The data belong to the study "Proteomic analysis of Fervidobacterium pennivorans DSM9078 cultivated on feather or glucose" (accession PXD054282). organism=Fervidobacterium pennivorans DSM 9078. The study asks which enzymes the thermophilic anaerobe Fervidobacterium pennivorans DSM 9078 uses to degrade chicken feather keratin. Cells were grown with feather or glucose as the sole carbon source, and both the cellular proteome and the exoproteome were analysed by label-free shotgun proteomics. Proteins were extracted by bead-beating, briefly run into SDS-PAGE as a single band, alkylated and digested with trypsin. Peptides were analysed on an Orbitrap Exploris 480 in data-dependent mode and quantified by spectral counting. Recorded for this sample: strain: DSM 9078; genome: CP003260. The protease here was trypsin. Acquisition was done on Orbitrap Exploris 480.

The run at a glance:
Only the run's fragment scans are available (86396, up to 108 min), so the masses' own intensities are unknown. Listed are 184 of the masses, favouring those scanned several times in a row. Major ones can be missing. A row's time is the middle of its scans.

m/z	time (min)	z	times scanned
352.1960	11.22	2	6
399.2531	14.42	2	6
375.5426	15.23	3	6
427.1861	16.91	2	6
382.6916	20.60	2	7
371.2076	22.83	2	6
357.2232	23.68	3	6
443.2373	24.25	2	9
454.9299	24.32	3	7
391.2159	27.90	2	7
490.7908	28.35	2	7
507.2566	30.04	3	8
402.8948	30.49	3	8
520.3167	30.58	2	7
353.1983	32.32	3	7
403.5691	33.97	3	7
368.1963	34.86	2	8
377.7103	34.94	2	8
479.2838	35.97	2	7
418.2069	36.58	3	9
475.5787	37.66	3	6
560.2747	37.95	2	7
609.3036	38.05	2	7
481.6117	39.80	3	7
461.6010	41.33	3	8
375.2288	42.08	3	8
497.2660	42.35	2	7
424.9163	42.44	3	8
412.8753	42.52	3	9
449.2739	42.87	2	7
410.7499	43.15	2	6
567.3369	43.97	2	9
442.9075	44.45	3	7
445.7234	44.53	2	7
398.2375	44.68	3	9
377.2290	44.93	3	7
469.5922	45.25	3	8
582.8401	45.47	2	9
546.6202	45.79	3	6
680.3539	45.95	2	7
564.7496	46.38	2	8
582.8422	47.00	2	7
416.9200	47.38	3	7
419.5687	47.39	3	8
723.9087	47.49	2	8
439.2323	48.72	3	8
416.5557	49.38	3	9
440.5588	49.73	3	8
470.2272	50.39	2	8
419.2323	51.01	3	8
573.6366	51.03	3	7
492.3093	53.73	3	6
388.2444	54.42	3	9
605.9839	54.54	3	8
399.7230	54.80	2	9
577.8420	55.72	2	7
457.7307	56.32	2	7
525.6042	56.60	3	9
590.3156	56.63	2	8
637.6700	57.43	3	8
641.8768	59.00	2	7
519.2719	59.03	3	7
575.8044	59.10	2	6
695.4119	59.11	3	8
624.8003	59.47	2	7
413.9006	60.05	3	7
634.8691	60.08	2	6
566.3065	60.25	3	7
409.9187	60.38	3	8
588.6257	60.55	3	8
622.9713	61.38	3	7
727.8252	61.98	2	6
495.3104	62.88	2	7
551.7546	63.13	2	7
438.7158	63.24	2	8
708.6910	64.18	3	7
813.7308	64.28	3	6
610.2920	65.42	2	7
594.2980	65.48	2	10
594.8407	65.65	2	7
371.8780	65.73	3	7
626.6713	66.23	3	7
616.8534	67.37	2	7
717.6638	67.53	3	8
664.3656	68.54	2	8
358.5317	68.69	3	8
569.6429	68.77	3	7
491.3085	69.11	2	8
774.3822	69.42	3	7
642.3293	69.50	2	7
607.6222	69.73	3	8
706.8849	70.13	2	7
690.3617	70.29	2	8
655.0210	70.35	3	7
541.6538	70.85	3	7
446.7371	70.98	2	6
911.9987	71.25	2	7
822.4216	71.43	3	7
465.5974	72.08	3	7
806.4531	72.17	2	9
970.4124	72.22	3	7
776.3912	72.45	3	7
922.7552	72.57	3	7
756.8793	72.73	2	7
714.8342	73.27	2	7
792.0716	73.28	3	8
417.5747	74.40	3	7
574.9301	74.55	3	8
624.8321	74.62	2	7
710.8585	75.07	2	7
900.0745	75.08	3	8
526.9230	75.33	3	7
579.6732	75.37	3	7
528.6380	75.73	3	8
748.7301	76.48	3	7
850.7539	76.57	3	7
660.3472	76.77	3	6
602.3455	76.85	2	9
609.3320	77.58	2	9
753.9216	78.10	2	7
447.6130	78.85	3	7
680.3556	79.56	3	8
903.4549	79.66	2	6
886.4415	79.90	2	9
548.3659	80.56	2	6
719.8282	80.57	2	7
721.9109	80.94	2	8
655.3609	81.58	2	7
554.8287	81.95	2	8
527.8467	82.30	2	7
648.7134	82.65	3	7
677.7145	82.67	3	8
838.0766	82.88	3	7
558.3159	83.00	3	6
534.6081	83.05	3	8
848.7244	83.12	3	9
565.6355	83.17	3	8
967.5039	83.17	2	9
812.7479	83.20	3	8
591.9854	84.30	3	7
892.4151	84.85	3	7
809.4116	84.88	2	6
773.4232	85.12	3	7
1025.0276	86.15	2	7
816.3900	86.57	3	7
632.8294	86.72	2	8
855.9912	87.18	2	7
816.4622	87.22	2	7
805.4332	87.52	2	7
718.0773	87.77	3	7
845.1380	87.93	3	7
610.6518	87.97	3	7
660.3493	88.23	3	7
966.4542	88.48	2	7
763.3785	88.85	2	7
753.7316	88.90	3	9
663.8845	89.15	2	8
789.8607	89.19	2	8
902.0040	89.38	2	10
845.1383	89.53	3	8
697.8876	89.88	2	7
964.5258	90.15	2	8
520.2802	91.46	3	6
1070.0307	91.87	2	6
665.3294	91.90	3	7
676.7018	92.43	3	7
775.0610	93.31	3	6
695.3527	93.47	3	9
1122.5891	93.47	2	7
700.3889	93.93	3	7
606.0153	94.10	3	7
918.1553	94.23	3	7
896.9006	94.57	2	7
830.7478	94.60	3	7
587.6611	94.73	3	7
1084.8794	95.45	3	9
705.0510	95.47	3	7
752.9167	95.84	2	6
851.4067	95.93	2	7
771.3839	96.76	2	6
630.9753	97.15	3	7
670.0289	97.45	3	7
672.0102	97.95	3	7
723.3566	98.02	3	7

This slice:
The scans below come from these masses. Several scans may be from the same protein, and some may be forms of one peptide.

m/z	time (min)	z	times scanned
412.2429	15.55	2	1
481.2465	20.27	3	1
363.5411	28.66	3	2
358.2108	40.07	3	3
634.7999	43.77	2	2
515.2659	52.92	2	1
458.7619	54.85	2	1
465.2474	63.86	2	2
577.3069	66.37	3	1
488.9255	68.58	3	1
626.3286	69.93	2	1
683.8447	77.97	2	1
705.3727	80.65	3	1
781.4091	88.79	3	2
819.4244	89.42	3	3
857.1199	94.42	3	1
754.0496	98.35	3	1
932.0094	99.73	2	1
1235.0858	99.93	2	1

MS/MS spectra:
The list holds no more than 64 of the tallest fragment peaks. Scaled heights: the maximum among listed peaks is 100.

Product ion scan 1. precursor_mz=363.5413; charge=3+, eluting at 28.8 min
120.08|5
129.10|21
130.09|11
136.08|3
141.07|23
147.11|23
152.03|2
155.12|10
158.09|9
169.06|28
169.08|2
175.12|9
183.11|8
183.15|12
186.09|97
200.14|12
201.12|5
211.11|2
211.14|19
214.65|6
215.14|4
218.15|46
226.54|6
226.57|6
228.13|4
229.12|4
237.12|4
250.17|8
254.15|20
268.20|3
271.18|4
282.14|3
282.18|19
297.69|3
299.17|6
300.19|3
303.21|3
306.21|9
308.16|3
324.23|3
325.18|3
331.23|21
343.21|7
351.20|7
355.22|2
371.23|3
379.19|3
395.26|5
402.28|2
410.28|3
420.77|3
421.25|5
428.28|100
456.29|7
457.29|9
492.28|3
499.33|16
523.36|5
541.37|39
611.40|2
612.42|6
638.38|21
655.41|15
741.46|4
Best hit: M(ox)TVELPVKR
Probability correct: 90%
Peak labels: y1-NH3 = 158.09, y1 = 175.12, y4²⁺ = 250.17, y2 = 303.21, y6²⁺ = 371.23, y3 = 402.28, y7²⁺ = 420.77, y4 = 499.33, y5 = 612.42, y6 = 741.46

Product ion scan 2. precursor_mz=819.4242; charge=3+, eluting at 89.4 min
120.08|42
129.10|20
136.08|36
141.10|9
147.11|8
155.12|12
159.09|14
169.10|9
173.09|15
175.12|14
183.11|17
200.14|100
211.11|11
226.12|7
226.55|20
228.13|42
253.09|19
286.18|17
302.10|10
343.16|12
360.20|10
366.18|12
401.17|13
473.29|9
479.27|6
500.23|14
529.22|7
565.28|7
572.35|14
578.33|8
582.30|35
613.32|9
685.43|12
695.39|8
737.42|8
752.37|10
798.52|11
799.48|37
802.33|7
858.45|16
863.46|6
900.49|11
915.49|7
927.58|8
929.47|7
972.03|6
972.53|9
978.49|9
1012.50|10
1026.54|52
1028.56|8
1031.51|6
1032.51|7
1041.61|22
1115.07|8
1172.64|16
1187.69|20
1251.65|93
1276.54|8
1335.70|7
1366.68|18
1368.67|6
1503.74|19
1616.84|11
Best hit: NLDADVVIIHDPQPAYIPYFR
Probability correct: 99%
Peak labels: imm. F = 120.08, imm. Y = 136.08, int(PA-CO) = 141.10, int(PA) = 169.10, y1 = 175.12, a2 = 200.14, b2-NH3 = 211.11, int(PQ) = 226.12, b2 = 228.13, int(HD) = 253.09, int(DAD) = 302.10, b3 = 343.16, int(IHD) = 366.18, int(DADV) = 401.17, b5 = 529.22, y4-NH3 = 565.28, y4 = 582.30, y5 = 695.39, y12²⁺ = 752.37, y6 = 858.45, y8 = 1026.54, y19²⁺ = 1115.07, y10 = 1251.65, y11 = 1366.68, y12 = 1503.74

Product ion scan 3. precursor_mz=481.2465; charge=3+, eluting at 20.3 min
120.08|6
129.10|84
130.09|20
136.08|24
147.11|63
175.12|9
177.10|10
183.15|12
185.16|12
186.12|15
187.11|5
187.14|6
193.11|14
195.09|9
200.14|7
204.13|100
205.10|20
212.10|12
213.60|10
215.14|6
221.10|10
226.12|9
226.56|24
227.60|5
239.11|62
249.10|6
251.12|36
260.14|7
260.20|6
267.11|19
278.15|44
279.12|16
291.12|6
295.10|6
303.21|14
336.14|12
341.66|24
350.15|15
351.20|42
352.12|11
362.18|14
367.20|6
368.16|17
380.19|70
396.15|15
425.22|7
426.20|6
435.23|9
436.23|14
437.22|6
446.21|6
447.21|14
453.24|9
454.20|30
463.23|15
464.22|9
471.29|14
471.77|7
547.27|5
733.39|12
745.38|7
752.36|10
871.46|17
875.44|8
Best hit: RC(cam)HIDTSTPNLK
Probability correct: 99%
Peak labels: y1-H2O = 129.10, y1-NH3 = 130.09, y1 = 147.11, b3²⁺ = 227.60, y2 = 260.20, b5²⁺ = 341.66, a3 = 426.20, b3 = 454.20, y4 = 471.29, y8 = 875.44

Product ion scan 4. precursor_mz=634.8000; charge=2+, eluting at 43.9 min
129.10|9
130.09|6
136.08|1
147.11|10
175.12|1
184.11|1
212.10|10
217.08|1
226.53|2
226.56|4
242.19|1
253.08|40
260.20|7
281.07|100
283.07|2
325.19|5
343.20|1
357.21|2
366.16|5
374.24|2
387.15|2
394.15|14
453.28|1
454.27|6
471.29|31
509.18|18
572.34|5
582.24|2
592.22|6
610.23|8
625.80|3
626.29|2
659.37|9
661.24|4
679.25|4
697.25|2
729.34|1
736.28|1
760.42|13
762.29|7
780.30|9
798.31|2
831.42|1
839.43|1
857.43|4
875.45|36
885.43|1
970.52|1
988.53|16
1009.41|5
Compared with scan 3, the neutral mass is about 173.13 Da lighter. Recurring here: that scan's y1, y2, y4 and y8. Moved by the same mass: that scan's b3 to 281.07 (b2 here).
Best hit: C(pyrocam)HIDTSTPNLK
Probability correct: 75%
Lower-ranked matches: other [25%]
Peak labels: y1-H2O = 129.10, y1-NH3 = 130.09, y1 = 147.11, int(PN-CO) = 184.11, int(PN) = 212.10, int(DT) = 217.08, y2-H2O = 242.19, a2 = 253.08, y2 = 260.20, b2 = 281.07, int(PNL) = 325.19, y3-NH3 = 357.21, a3 = 366.16, y3 = 374.24, b3 = 394.15, y4-H2O = 453.28, y4-NH3 = 454.27, y4 = 471.29, b4 = 509.18, y5 = 572.34, a5 = 582.24, b5-H2O = 592.22, b5 = 610.23, p-H2O²⁺ = 625.80, p-NH3²⁺ = 626.29, y6 = 659.37, b6-H2O = 679.25, y7 = 760.42, b7-H2O = 780.30, b7 = 798.31, y8-H2O = 857.43, y8 = 875.45, y9-H2O = 970.52, y9 = 988.53, b9 = 1009.41

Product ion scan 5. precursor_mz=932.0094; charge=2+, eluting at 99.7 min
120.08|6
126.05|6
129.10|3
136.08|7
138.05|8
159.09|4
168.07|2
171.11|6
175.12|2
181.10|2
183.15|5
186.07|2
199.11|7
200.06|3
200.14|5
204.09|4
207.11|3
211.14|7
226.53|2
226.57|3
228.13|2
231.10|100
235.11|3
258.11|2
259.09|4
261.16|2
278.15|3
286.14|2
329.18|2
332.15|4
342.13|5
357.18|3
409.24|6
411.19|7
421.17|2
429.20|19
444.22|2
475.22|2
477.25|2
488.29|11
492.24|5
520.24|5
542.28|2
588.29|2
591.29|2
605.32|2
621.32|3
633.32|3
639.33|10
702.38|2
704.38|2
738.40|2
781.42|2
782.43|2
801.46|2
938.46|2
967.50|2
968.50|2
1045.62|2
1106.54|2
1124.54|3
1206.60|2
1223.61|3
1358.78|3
Best hit: AYGGGVAELLMTIVPLMK
Probability correct: 40%
Lower-ranked matches: other [60%]
Peak labels: y1-H2O = 129.10, imm. Y = 136.08, a2 = 207.11, b2 = 235.11, y2 = 278.15, y4 = 488.29, y9 = 1045.62, y12 = 1358.78

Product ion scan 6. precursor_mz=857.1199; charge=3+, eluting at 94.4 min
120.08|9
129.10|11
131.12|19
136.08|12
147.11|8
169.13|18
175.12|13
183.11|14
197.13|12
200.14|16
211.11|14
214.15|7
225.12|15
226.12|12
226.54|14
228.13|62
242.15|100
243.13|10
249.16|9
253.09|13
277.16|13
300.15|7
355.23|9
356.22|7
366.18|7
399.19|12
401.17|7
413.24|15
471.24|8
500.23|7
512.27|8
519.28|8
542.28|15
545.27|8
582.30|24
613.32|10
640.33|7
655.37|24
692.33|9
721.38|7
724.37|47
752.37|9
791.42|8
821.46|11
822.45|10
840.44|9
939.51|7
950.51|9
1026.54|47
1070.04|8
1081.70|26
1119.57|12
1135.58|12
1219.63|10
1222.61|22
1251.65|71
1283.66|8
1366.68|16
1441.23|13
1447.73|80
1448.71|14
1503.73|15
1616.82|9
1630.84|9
Relative to scan 2, this peptide measures about 113.09 Da heavier. The peaks in common include scan 2's y1, y4, y8, y10, y11, y12 and y12²⁺.
Best hit: LNLDADVVIIHDPQPAYIPYFR
Probability correct: 90%
Peak labels: imm. F = 120.08, imm. Y = 136.08, y1 = 175.12, a2 = 200.14, b2-NH3 = 211.11, b2 = 228.13, y3²⁺ = 243.13, int(LDA) = 300.15, int(IHD) = 366.18, int(DADV) = 401.17, y4 = 582.30, y12²⁺ = 752.37, b8 = 840.44, y8 = 1026.54, y21-H2O²⁺ = 1219.63, y10 = 1251.65, y11 = 1366.68, y12 = 1503.73, y13 = 1616.82

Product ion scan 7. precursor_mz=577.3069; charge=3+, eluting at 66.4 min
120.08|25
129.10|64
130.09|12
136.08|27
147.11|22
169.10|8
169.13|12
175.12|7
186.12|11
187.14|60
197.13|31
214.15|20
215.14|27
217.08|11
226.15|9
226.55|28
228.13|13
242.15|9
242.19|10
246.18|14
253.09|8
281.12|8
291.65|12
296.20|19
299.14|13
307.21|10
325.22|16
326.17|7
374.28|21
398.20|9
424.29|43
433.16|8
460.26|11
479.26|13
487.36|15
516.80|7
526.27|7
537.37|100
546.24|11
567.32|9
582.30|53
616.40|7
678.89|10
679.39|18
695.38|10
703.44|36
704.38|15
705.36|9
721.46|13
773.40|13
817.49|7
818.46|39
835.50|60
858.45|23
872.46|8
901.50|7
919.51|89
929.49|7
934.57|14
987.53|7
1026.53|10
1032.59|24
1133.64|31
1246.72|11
Against scan 2, this peptide measures about 726.35 Da lighter. Recurring here: that scan's y1, y4, y5, y6 and y8.
Best hit: IIHDPQPAYIPYFR
Probability correct: 99%
Peak labels: imm. F = 120.08, imm. Y = 136.08, y1 = 175.12, y4²⁺ = 291.65, b4 = 479.26, y4 = 582.30, y5 = 695.38, b6 = 704.38, y6 = 858.45, b8 = 872.46, y7 = 929.49, y8 = 1026.53

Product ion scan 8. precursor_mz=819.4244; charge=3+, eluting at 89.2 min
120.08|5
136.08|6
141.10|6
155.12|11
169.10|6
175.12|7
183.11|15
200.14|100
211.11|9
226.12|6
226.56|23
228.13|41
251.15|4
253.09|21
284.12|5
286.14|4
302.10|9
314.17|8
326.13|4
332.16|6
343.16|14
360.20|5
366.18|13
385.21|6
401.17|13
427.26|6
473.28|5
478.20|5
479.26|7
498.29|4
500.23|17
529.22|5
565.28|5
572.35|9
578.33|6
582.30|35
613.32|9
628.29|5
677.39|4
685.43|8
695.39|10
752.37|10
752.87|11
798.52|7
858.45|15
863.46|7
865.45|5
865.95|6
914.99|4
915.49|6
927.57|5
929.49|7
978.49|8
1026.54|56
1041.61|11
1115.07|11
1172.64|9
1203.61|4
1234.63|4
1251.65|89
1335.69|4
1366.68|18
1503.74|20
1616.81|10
Same precursor as scan 2 and at about the same time. The peaks in common include that scan's y5, y6, y8, y10, y11, y12, y12²⁺ and y19²⁺.
Best hit: NLDADVVIIHDPQPAYIPYFR
Probability correct: 99%
Peak labels: imm. F = 120.08, imm. Y = 136.08, int(PA-CO) = 141.10, int(PA) = 169.10, y1 = 175.12, a2 = 200.14, b2-NH3 = 211.11, int(PQ) = 226.12, b2 = 228.13, int(IH) = 251.15, int(HD) = 253.09, int(ADV) = 286.14, int(DAD) = 302.10, int(DVV) = 314.17, b3-NH3 = 326.13, int(PAY) = 332.16, b3 = 343.16, int(IHD) = 366.18, int(ADVV) = 385.21, int(DADV) = 401.17, int(DVVI) = 427.26, int(HDPQ) = 478.20, int(IIHD) = 479.26, b5 = 529.22, y4-NH3 = 565.28, y4 = 582.30, b6 = 628.29, y5 = 695.39, y12²⁺ = 752.37, y12²⁺ M+1 = 752.87, y6 = 858.45, y14²⁺ = 865.45, y14²⁺ M+1 = 865.95, y15²⁺ = 914.99, y15²⁺ M+1 = 915.49, y7 = 929.49, y8 = 1026.54, y19²⁺ = 1115.07, y10-NH3 = 1234.63, y10 = 1251.65, y11 = 1366.68, y12 = 1503.74, y13 = 1616.81

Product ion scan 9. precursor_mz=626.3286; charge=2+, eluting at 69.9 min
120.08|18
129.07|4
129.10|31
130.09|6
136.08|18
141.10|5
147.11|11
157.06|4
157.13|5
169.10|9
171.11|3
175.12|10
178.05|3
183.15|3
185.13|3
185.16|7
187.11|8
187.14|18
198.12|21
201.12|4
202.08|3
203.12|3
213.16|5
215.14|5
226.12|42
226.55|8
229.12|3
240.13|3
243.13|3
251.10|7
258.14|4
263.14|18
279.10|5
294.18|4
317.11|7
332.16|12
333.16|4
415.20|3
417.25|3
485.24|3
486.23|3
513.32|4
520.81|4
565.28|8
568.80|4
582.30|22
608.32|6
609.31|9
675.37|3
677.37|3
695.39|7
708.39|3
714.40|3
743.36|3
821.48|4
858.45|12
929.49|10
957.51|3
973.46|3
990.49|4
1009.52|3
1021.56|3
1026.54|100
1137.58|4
Relative to scan 7, the neutral mass is about 478.26 Da lighter. Shared peaks include scan 7's y1, y4, y5, y6, y7 and y8. Shifted by that mass: that scan's b6 to 226.12 (b2 here).
Best hit: PQPAYIPYFR
Probability correct: 99%
Peak labels: imm. F = 120.08, imm. Y = 136.08, int(PA-CO) = 141.10, int(PA) = 169.10, y1 = 175.12, a2 = 198.12, b2 = 226.12, int(PAY) = 332.16, y4-NH3 = 565.28, y4 = 582.30, y5 = 695.39, y6 = 858.45, y7 = 929.49, y8-NH3 = 1009.52, y8 = 1026.54, y9-NH3 = 1137.58

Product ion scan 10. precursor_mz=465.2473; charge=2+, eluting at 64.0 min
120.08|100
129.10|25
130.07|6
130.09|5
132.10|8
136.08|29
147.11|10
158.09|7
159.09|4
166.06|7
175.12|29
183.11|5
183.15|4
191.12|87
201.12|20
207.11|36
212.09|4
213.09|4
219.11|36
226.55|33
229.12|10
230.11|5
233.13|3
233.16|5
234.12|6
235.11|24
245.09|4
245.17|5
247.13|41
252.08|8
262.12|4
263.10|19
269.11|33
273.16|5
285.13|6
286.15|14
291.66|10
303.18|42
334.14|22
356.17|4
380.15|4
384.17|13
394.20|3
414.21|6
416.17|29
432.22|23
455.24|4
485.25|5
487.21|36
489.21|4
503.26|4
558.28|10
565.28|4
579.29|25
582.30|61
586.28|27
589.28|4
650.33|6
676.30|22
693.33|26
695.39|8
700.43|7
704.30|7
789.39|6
Compared with scan 9, this peptide measures about 322.16 Da lighter. Recurring here: scan 9's y1, y4 and y5.
Best hit: AYIPYFR
Probability correct: 90%
Peak labels: imm. F = 120.08, imm. Y = 136.08, y1-NH3 = 158.09, y1 = 175.12, a2 = 207.11, b2 = 235.11, y4²⁺ = 291.66, y3 = 485.25, y4-NH3 = 565.28, y4 = 582.30, y5 = 695.39

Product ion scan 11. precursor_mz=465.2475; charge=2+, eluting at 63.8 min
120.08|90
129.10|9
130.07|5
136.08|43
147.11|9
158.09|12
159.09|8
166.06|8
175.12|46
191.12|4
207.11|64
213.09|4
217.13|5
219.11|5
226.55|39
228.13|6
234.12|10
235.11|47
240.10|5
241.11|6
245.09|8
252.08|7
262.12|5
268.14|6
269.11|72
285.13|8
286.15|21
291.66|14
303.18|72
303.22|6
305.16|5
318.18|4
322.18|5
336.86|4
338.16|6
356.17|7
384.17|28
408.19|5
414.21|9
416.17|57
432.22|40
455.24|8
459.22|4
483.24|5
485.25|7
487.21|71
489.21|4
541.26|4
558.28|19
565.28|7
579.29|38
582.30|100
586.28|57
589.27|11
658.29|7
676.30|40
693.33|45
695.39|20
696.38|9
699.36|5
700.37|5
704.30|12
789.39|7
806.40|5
Same precursor as scan 10 and at about the same time. Recurring here: that scan's b2, y1, y3, y4, y4²⁺ and y5.
Best hit: AYIPYFR
Probability correct: 98%
Peak labels: imm. F = 120.08, imm. Y = 136.08, y1-NH3 = 158.09, y1 = 175.12, a2 = 207.11, b2 = 235.11, y4²⁺ = 291.66, y2-NH3 = 305.16, y2 = 322.18, int(PYF) = 408.19, y3 = 485.25, y4-NH3 = 565.28, y4 = 582.30, y5 = 695.39

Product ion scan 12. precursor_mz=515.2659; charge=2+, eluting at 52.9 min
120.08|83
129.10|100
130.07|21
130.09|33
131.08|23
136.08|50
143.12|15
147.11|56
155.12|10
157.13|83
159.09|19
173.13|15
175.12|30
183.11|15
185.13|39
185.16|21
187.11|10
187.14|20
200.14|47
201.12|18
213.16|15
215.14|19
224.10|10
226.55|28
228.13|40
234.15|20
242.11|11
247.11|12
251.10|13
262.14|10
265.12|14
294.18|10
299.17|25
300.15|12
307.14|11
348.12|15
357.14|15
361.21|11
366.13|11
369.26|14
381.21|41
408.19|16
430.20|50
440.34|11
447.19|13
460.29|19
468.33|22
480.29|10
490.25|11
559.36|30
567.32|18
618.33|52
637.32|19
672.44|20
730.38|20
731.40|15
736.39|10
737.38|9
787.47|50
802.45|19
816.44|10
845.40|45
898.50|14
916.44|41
Best hit: LADYSVFSK
Probability correct: 99%
Peak labels: imm. F = 120.08, y1-H2O = 129.10, y1-NH3 = 130.09, imm. Y = 136.08, y1 = 147.11, a2 = 157.13, b2 = 185.13, y2 = 234.15, b3 = 300.15, int(DYS-H2O) = 348.12, int(DYS) = 366.13, y3 = 381.21, y4 = 480.29, y5 = 567.32, y6 = 730.38, y7 = 845.40, y8 = 916.44

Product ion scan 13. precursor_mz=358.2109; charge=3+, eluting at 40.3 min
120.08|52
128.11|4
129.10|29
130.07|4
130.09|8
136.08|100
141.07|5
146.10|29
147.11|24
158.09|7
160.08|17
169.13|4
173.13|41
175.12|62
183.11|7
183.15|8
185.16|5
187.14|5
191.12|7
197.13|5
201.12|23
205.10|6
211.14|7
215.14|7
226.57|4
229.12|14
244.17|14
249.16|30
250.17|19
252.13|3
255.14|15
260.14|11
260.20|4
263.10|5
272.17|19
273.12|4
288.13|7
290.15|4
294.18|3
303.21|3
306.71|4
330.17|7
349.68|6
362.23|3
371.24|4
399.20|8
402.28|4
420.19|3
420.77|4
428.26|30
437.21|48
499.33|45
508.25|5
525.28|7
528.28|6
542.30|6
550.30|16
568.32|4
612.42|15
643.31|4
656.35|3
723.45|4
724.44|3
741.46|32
Compared with scan 1, the neutral mass is about 15.99 Da lighter. Recurring here: that scan's y2, y3, y4, y4²⁺, y5, y6, y6²⁺ and y7²⁺.
Best hit: MTVELPVKR
Probability correct: 99%
Peak labels: y1-NH3 = 158.09, y1 = 175.12, a2 = 205.10, y4²⁺ = 250.17, y2 = 303.21, y5²⁺ = 306.71, int(TVE) = 330.17, y6-H2O²⁺ = 362.23, y6²⁺ = 371.24, y3 = 402.28, y7²⁺ = 420.77, y4 = 499.33, y5 = 612.42, y6-H2O = 723.45, y6-NH3 = 724.44, y6 = 741.46

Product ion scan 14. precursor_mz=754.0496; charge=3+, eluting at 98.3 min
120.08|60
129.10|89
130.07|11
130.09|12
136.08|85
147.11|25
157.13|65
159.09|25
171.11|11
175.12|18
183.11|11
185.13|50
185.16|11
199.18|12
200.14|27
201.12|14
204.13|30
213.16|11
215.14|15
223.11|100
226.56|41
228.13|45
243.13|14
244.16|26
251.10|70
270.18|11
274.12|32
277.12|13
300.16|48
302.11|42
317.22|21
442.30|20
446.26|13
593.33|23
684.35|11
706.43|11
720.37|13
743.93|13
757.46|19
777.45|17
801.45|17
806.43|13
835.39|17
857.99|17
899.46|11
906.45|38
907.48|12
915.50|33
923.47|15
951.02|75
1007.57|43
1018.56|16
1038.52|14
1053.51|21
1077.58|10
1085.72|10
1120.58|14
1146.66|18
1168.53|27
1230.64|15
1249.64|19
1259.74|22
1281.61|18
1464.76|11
Against scan 12, the neutral mass is about 1230.61 Da heavier. Recurring here: scan 12's b2, b3 and y1. Moved by the same mass: that scan's y2 to 1464.76 (y13 here).
Best hit: LADYSVFSKEDVEAIFELGK
Probability correct: 99%
Peak labels: imm. F = 120.08, y1-H2O = 129.10, y1-NH3 = 130.09, imm. Y = 136.08, y1 = 147.11, a2 = 157.13, b2 = 185.13, y2 = 204.13, b3 = 300.16, y3 = 317.22, y4 = 446.26, y5 = 593.33, y7 = 777.45, y14²⁺ = 806.43, y16²⁺ = 899.46, y18²⁺ = 1038.52, y10 = 1120.58, y11 = 1249.64, y13 = 1464.76

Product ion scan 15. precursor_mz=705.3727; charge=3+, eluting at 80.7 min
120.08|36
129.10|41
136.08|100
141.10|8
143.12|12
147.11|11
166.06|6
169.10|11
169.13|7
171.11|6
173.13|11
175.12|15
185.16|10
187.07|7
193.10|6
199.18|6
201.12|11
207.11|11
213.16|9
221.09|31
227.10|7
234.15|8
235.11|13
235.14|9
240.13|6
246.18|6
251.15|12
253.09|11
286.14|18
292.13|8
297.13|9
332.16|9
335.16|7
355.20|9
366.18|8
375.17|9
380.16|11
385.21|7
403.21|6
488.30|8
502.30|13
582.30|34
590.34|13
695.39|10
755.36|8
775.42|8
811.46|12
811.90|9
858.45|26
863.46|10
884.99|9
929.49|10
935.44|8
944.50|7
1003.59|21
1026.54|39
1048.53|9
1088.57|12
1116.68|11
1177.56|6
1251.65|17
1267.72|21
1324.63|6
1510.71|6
Against scan 2, the neutral mass is about 342.15 Da lighter. Recurring here: that scan's y1, y4, y5, y6, y8 and y10. Moved by the same mass: scan 2's b5 to 187.07 (b2 here).
Best hit: ADVVIIHDPQPAYIPYFR
Probability correct: 99%
Peak labels: imm. F = 120.08, imm. Y = 136.08, y1 = 175.12, b2 = 187.07, b3 = 286.14, int(PAY) = 332.16, int(IHD) = 366.18, b4 = 385.21, y4 = 582.30, y5 = 695.39, y6 = 858.45, b8 = 863.46, y7 = 929.49, y8 = 1026.54, b10 = 1088.57, y10 = 1251.65

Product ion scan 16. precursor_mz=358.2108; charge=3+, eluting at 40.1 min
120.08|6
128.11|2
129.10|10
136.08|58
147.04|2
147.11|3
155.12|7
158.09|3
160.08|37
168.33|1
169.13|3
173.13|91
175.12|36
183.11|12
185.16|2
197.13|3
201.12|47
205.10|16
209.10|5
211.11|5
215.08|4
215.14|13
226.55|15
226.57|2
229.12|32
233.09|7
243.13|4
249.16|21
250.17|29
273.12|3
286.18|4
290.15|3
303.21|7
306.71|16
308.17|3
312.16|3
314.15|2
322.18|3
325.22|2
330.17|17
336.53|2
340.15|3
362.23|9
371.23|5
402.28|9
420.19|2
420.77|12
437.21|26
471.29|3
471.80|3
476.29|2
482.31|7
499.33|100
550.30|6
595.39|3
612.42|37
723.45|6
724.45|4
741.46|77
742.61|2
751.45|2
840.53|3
Same precursor as scan 13 and at about the same time. The peaks in common include scan 13's y3, y4, y4²⁺, y5, y5²⁺, y6, y6²⁺ and y7²⁺.
Best hit: MTVELPVKR
Probability correct: 99%
Peak labels: y1-NH3 = 158.09, int(PV-CO) = 169.13, int(TV-CO) = 173.13, y1 = 175.12, int(TV-H2O) = 183.11, int(PV) = 197.13, int(TV) = 201.12, a2 = 205.10, int(VE-H2O) = 211.11, b2-H2O = 215.08, int(EL-CO) = 215.14, int(VE) = 229.12, b2 = 233.09, int(EL) = 243.13, y4²⁺ = 250.17, y2-NH3 = 286.18, y2 = 303.21, y5²⁺ = 306.71, int(TVE-H2O) = 312.16, b3-H2O = 314.15, int(PVK) = 325.22, int(TVE) = 330.17, y6-H2O²⁺ = 362.23, y6²⁺ = 371.23, y3 = 402.28, y7²⁺ = 420.77, y8²⁺ = 471.29, y8²⁺ M+1 = 471.80, y4-NH3 = 482.31, y4 = 499.33, y5-NH3 = 595.39, y5 = 612.42, y6-H2O = 723.45, y6 = 741.46, y7 = 840.53

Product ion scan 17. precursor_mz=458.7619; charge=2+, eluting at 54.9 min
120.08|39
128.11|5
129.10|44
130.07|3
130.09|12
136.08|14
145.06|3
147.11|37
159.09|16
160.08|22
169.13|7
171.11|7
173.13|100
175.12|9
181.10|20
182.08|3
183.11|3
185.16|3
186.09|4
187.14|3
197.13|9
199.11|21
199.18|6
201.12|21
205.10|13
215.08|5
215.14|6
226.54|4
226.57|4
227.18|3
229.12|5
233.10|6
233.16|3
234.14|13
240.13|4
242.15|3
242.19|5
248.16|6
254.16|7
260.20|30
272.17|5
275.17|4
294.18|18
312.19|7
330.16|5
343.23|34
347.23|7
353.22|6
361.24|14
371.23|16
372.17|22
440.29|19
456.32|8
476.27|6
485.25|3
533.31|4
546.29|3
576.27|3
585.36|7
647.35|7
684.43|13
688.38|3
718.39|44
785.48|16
Relative to scan 16, this peptide measures about 156.10 Da lighter. The peaks in common include scan 16's b2. Moved by the same mass: scan 16's y2 to 147.11 (y1 here), y4 to 343.23 (y3 here), y5 to 456.32 (y4 here), y6 to 585.36 (y5 here), y7 to 684.43 (y6 here).
Best hit: MTVELPVK
Probability correct: 99%
Peak labels: y1-H2O = 129.10, y1-NH3 = 130.09, y1 = 147.11, a2 = 205.10, b2-H2O = 215.08, b2 = 233.10, y3 = 343.23, y4 = 456.32, y5 = 585.36, y6 = 684.43, y7 = 785.48

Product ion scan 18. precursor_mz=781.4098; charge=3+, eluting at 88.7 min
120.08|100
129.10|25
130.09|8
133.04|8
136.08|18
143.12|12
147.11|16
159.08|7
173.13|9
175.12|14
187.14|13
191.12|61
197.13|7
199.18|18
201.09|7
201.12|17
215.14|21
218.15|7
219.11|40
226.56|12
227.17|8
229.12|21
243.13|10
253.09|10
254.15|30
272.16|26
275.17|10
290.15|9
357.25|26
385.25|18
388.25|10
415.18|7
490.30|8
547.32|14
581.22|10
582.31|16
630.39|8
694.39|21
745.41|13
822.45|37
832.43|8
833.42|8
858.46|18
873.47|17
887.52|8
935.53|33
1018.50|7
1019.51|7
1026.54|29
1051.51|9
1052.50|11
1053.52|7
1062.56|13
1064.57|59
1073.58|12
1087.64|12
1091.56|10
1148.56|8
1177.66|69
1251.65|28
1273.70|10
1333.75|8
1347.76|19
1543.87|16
Compared with scan 2, the neutral mass is about 114.04 Da lighter. Recurring here: that scan's y1, y4, y6, y8 and y10. Shifted by that mass: scan 2's b3 to 229.12 (b2 here), b5 to 415.18 (b4 here).
Best hit: LDADVVIIHDPQPAYIPYFR
Probability correct: 85%
Lower-ranked matches: other [15%]
Peak labels: imm. F = 120.08, imm. Y = 136.08, y1 = 175.12, a2 = 201.12, b2 = 229.12, y3²⁺ = 243.13, a3 = 272.16, b4 = 415.18, y4 = 582.31, y6 = 858.46, y8 = 1026.54, b10 = 1091.56, y10 = 1251.65

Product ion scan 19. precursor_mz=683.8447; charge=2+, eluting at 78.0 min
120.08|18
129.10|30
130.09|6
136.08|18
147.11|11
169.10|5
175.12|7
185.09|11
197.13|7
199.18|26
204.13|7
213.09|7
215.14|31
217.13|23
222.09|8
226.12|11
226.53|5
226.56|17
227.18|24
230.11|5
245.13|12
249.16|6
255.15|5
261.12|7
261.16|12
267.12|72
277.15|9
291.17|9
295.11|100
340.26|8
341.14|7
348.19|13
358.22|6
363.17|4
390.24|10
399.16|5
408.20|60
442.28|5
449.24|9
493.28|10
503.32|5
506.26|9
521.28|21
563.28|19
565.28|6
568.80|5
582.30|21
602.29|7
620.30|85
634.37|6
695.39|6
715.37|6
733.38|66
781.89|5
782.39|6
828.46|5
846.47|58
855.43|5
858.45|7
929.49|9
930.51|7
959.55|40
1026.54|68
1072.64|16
Against scan 9, the neutral mass is about 115.03 Da heavier. The peaks in common include that scan's y1, y4, y5, y6, y7 and y8. Shifted by that mass: scan 9's b2 to 341.14 (b3 here).
Best hit: DPQPAYIPYFR
Probability correct: 99%
Peak labels: imm. F = 120.08, imm. Y = 136.08, y1 = 175.12, a2 = 185.09, b2 = 213.09, b3 = 341.14, y4-NH3 = 565.28, y4 = 582.30, y5 = 695.39, y6 = 858.45, y7 = 929.49, y8 = 1026.54

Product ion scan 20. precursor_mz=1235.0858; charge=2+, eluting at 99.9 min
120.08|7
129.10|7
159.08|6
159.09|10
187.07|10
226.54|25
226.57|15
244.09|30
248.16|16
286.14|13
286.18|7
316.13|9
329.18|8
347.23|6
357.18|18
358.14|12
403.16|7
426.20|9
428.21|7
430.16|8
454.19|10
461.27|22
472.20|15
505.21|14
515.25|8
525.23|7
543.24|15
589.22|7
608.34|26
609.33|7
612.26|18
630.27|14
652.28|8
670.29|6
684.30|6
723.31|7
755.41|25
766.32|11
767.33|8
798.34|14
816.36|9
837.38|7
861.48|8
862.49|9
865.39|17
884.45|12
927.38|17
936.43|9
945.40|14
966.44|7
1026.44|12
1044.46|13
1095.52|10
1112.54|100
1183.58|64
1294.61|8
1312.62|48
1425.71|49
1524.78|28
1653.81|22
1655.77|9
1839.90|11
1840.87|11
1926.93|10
Best hit: DAGLDASWEVLEAPMEFFNVTK
Probability correct: 99%
Peak labels: imm. F = 120.08, y1-H2O = 129.10, a2 = 159.08, imm. W = 159.09, b2 = 187.07, b3 = 244.09, y2 = 248.16, int(GLD) = 286.14, int(WE) = 316.13, a4 = 329.18, y3 = 347.23, b4 = 357.18, int(SWE) = 403.16, b5-H2O = 454.19, y4 = 461.27, b5 = 472.20, int(PMEF) = 505.21, a6 = 515.25, b6-H2O = 525.23, b6 = 543.24, y5 = 608.34, b7-H2O = 612.26, b7 = 630.27, int(PMEFF) = 652.28, y6 = 755.41, b8-H2O = 798.34, b8 = 816.36, y7 = 884.45, b9-H2O = 927.38, b9 = 945.40, b10-H2O = 1026.44, b10 = 1044.46, y9-NH3 = 1095.52, y9 = 1112.54, y10 = 1183.58, y11-H2O = 1294.61, y11 = 1312.62, y12 = 1425.71, y13 = 1524.78, y14 = 1653.81, y15 = 1839.90, y16 = 1926.93

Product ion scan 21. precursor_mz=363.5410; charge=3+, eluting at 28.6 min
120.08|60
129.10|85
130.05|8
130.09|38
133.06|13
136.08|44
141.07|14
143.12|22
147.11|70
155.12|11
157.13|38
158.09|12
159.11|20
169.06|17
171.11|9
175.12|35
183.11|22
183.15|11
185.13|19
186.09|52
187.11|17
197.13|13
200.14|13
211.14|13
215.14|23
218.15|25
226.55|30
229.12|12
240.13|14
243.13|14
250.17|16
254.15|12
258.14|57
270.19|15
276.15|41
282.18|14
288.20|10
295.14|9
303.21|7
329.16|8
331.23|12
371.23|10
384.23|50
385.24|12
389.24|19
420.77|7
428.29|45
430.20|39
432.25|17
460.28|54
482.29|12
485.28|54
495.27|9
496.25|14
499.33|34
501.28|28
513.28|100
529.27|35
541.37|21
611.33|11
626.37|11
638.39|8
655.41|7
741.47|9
The same precursor as scan 1 and at about the same time. Shared peaks include scan 1's y1, y2, y4, y4²⁺, y6, y6²⁺ and y7²⁺.
Best hit: M(ox)TVELPVKR
Probability correct: 90%
Peak labels: y1-NH3 = 158.09, y1 = 175.12, y4²⁺ = 250.17, y2 = 303.21, y6²⁺ = 371.23, y7²⁺ = 420.77, y4 = 499.33, y6 = 741.47

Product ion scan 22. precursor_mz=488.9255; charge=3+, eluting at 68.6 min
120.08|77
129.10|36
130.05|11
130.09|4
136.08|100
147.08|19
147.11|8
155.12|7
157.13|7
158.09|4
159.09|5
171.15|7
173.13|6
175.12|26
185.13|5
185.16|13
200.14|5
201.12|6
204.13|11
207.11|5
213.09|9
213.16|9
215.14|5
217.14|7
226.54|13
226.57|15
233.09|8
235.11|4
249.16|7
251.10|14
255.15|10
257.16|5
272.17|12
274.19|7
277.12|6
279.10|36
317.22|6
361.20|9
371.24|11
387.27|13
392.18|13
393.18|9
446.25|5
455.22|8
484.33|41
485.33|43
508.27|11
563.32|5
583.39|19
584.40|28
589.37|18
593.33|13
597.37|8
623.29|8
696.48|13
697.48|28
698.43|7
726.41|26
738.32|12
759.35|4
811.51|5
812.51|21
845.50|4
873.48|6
Compared with scan 14, this peptide measures about 795.37 Da lighter. Shared peaks include that scan's y1, y2, y3 and y5.
Best hit: SKEDVEAIFELGK
Probability correct: 65%
Lower-ranked matches: other [35%]
Peak labels: imm. F = 120.08, y1-H2O = 129.10, y1-NH3 = 130.09, y1 = 147.11, y2 = 204.13, y3 = 317.22, y5 = 593.33, b7 = 759.35

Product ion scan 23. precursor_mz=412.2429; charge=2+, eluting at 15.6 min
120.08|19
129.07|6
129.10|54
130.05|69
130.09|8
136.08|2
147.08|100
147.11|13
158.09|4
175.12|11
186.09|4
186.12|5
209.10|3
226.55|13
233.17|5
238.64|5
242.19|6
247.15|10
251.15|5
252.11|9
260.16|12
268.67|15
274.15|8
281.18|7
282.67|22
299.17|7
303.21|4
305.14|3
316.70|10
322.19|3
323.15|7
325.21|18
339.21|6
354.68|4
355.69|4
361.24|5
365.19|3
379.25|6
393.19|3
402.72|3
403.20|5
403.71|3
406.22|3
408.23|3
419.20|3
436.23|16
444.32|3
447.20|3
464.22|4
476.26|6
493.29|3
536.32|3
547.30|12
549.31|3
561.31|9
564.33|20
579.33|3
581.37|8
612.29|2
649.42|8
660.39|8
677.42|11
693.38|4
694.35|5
Best hit: KLHNALQ
Probability correct: 90%
Peak labels: y1-H2O = 129.07, y1-NH3 = 130.05, y1 = 147.08, int(NA-CO) = 158.09, int(NA) = 186.09, b4-NH3²⁺ = 238.64, b2 = 242.19, b4²⁺ = 247.15, int(LH) = 251.15, int(HN) = 252.11, y2 = 260.16, b5-NH3²⁺ = 274.15, b5²⁺ = 282.67, int(NAL) = 299.17, int(HNA) = 323.15, b6²⁺ = 339.21, b3-H2O = 361.24, int(LHN) = 365.19, b3 = 379.25, int(LHNA) = 436.23, b4-NH3 = 476.26, b4 = 493.29, b5-NH3 = 547.30, b5 = 564.33, a6 = 649.42, b6-NH3 = 660.39, b6 = 677.42

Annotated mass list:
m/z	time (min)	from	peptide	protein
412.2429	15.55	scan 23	KLHNALQ	Glycosyltransferase (H9UAU7)
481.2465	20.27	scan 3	RC(cam)HIDTSTPNLK	Glycosyltransferase (H9UAU7)
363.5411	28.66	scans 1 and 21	M(ox)TVELPVKR	Glycosyltransferase (H9UAU7)
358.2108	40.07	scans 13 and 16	MTVELPVKR	Glycosyltransferase (H9UAU7)
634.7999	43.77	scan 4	C(pyrocam)HIDTSTPNLK (uncertain)	Glycosyltransferase (H9UAU7), if the peptide is right
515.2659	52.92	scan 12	LADYSVFSK	Glycosyltransferase (H9UAU7)
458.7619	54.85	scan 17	MTVELPVK	Glycosyltransferase (H9UAU7)
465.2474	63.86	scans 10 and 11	AYIPYFR	Glycosyltransferase (H9UAU7)
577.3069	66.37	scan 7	IIHDPQPAYIPYFR	Glycosyltransferase (H9UAU7)
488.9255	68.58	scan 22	SKEDVEAIFELGK (uncertain)	Glycosyltransferase (H9UAU7), if the peptide is right
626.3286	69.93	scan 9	PQPAYIPYFR	Glycosyltransferase (H9UAU7)
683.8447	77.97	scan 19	DPQPAYIPYFR	Glycosyltransferase (H9UAU7)
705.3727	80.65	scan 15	ADVVIIHDPQPAYIPYFR	Glycosyltransferase (H9UAU7)
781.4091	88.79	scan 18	LDADVVIIHDPQPAYIPYFR	Glycosyltransferase (H9UAU7)
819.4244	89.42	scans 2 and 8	NLDADVVIIHDPQPAYIPYFR	Glycosyltransferase (H9UAU7)
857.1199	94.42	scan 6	LNLDADVVIIHDPQPAYIPYFR	Glycosyltransferase (H9UAU7)
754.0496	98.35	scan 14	LADYSVFSKEDVEAIFELGK	Glycosyltransferase (H9UAU7)
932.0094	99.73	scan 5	AYGGGVAELLMTIVPLMK (only a guess)	Glycosyltransferase (H9UAU7), if the peptide is right
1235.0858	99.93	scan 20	DAGLDASWEVLEAPMEFFNVTK	Glycosyltransferase (H9UAU7)

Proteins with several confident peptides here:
- Scans 1, 2, 3, 6, 7, 8, 9, 10, 11, 12, 13, 14, 15, 16, 17, 18, 19, 20, 21 and 23: 15 peptides of Glycosyltransferase (Ferpe_0502, H9UAU7). These scans cover residues 1-29, 61-89, 114-135 and 145-156 of its 406 residues. Scans 4, 5 and 22 may belong here too.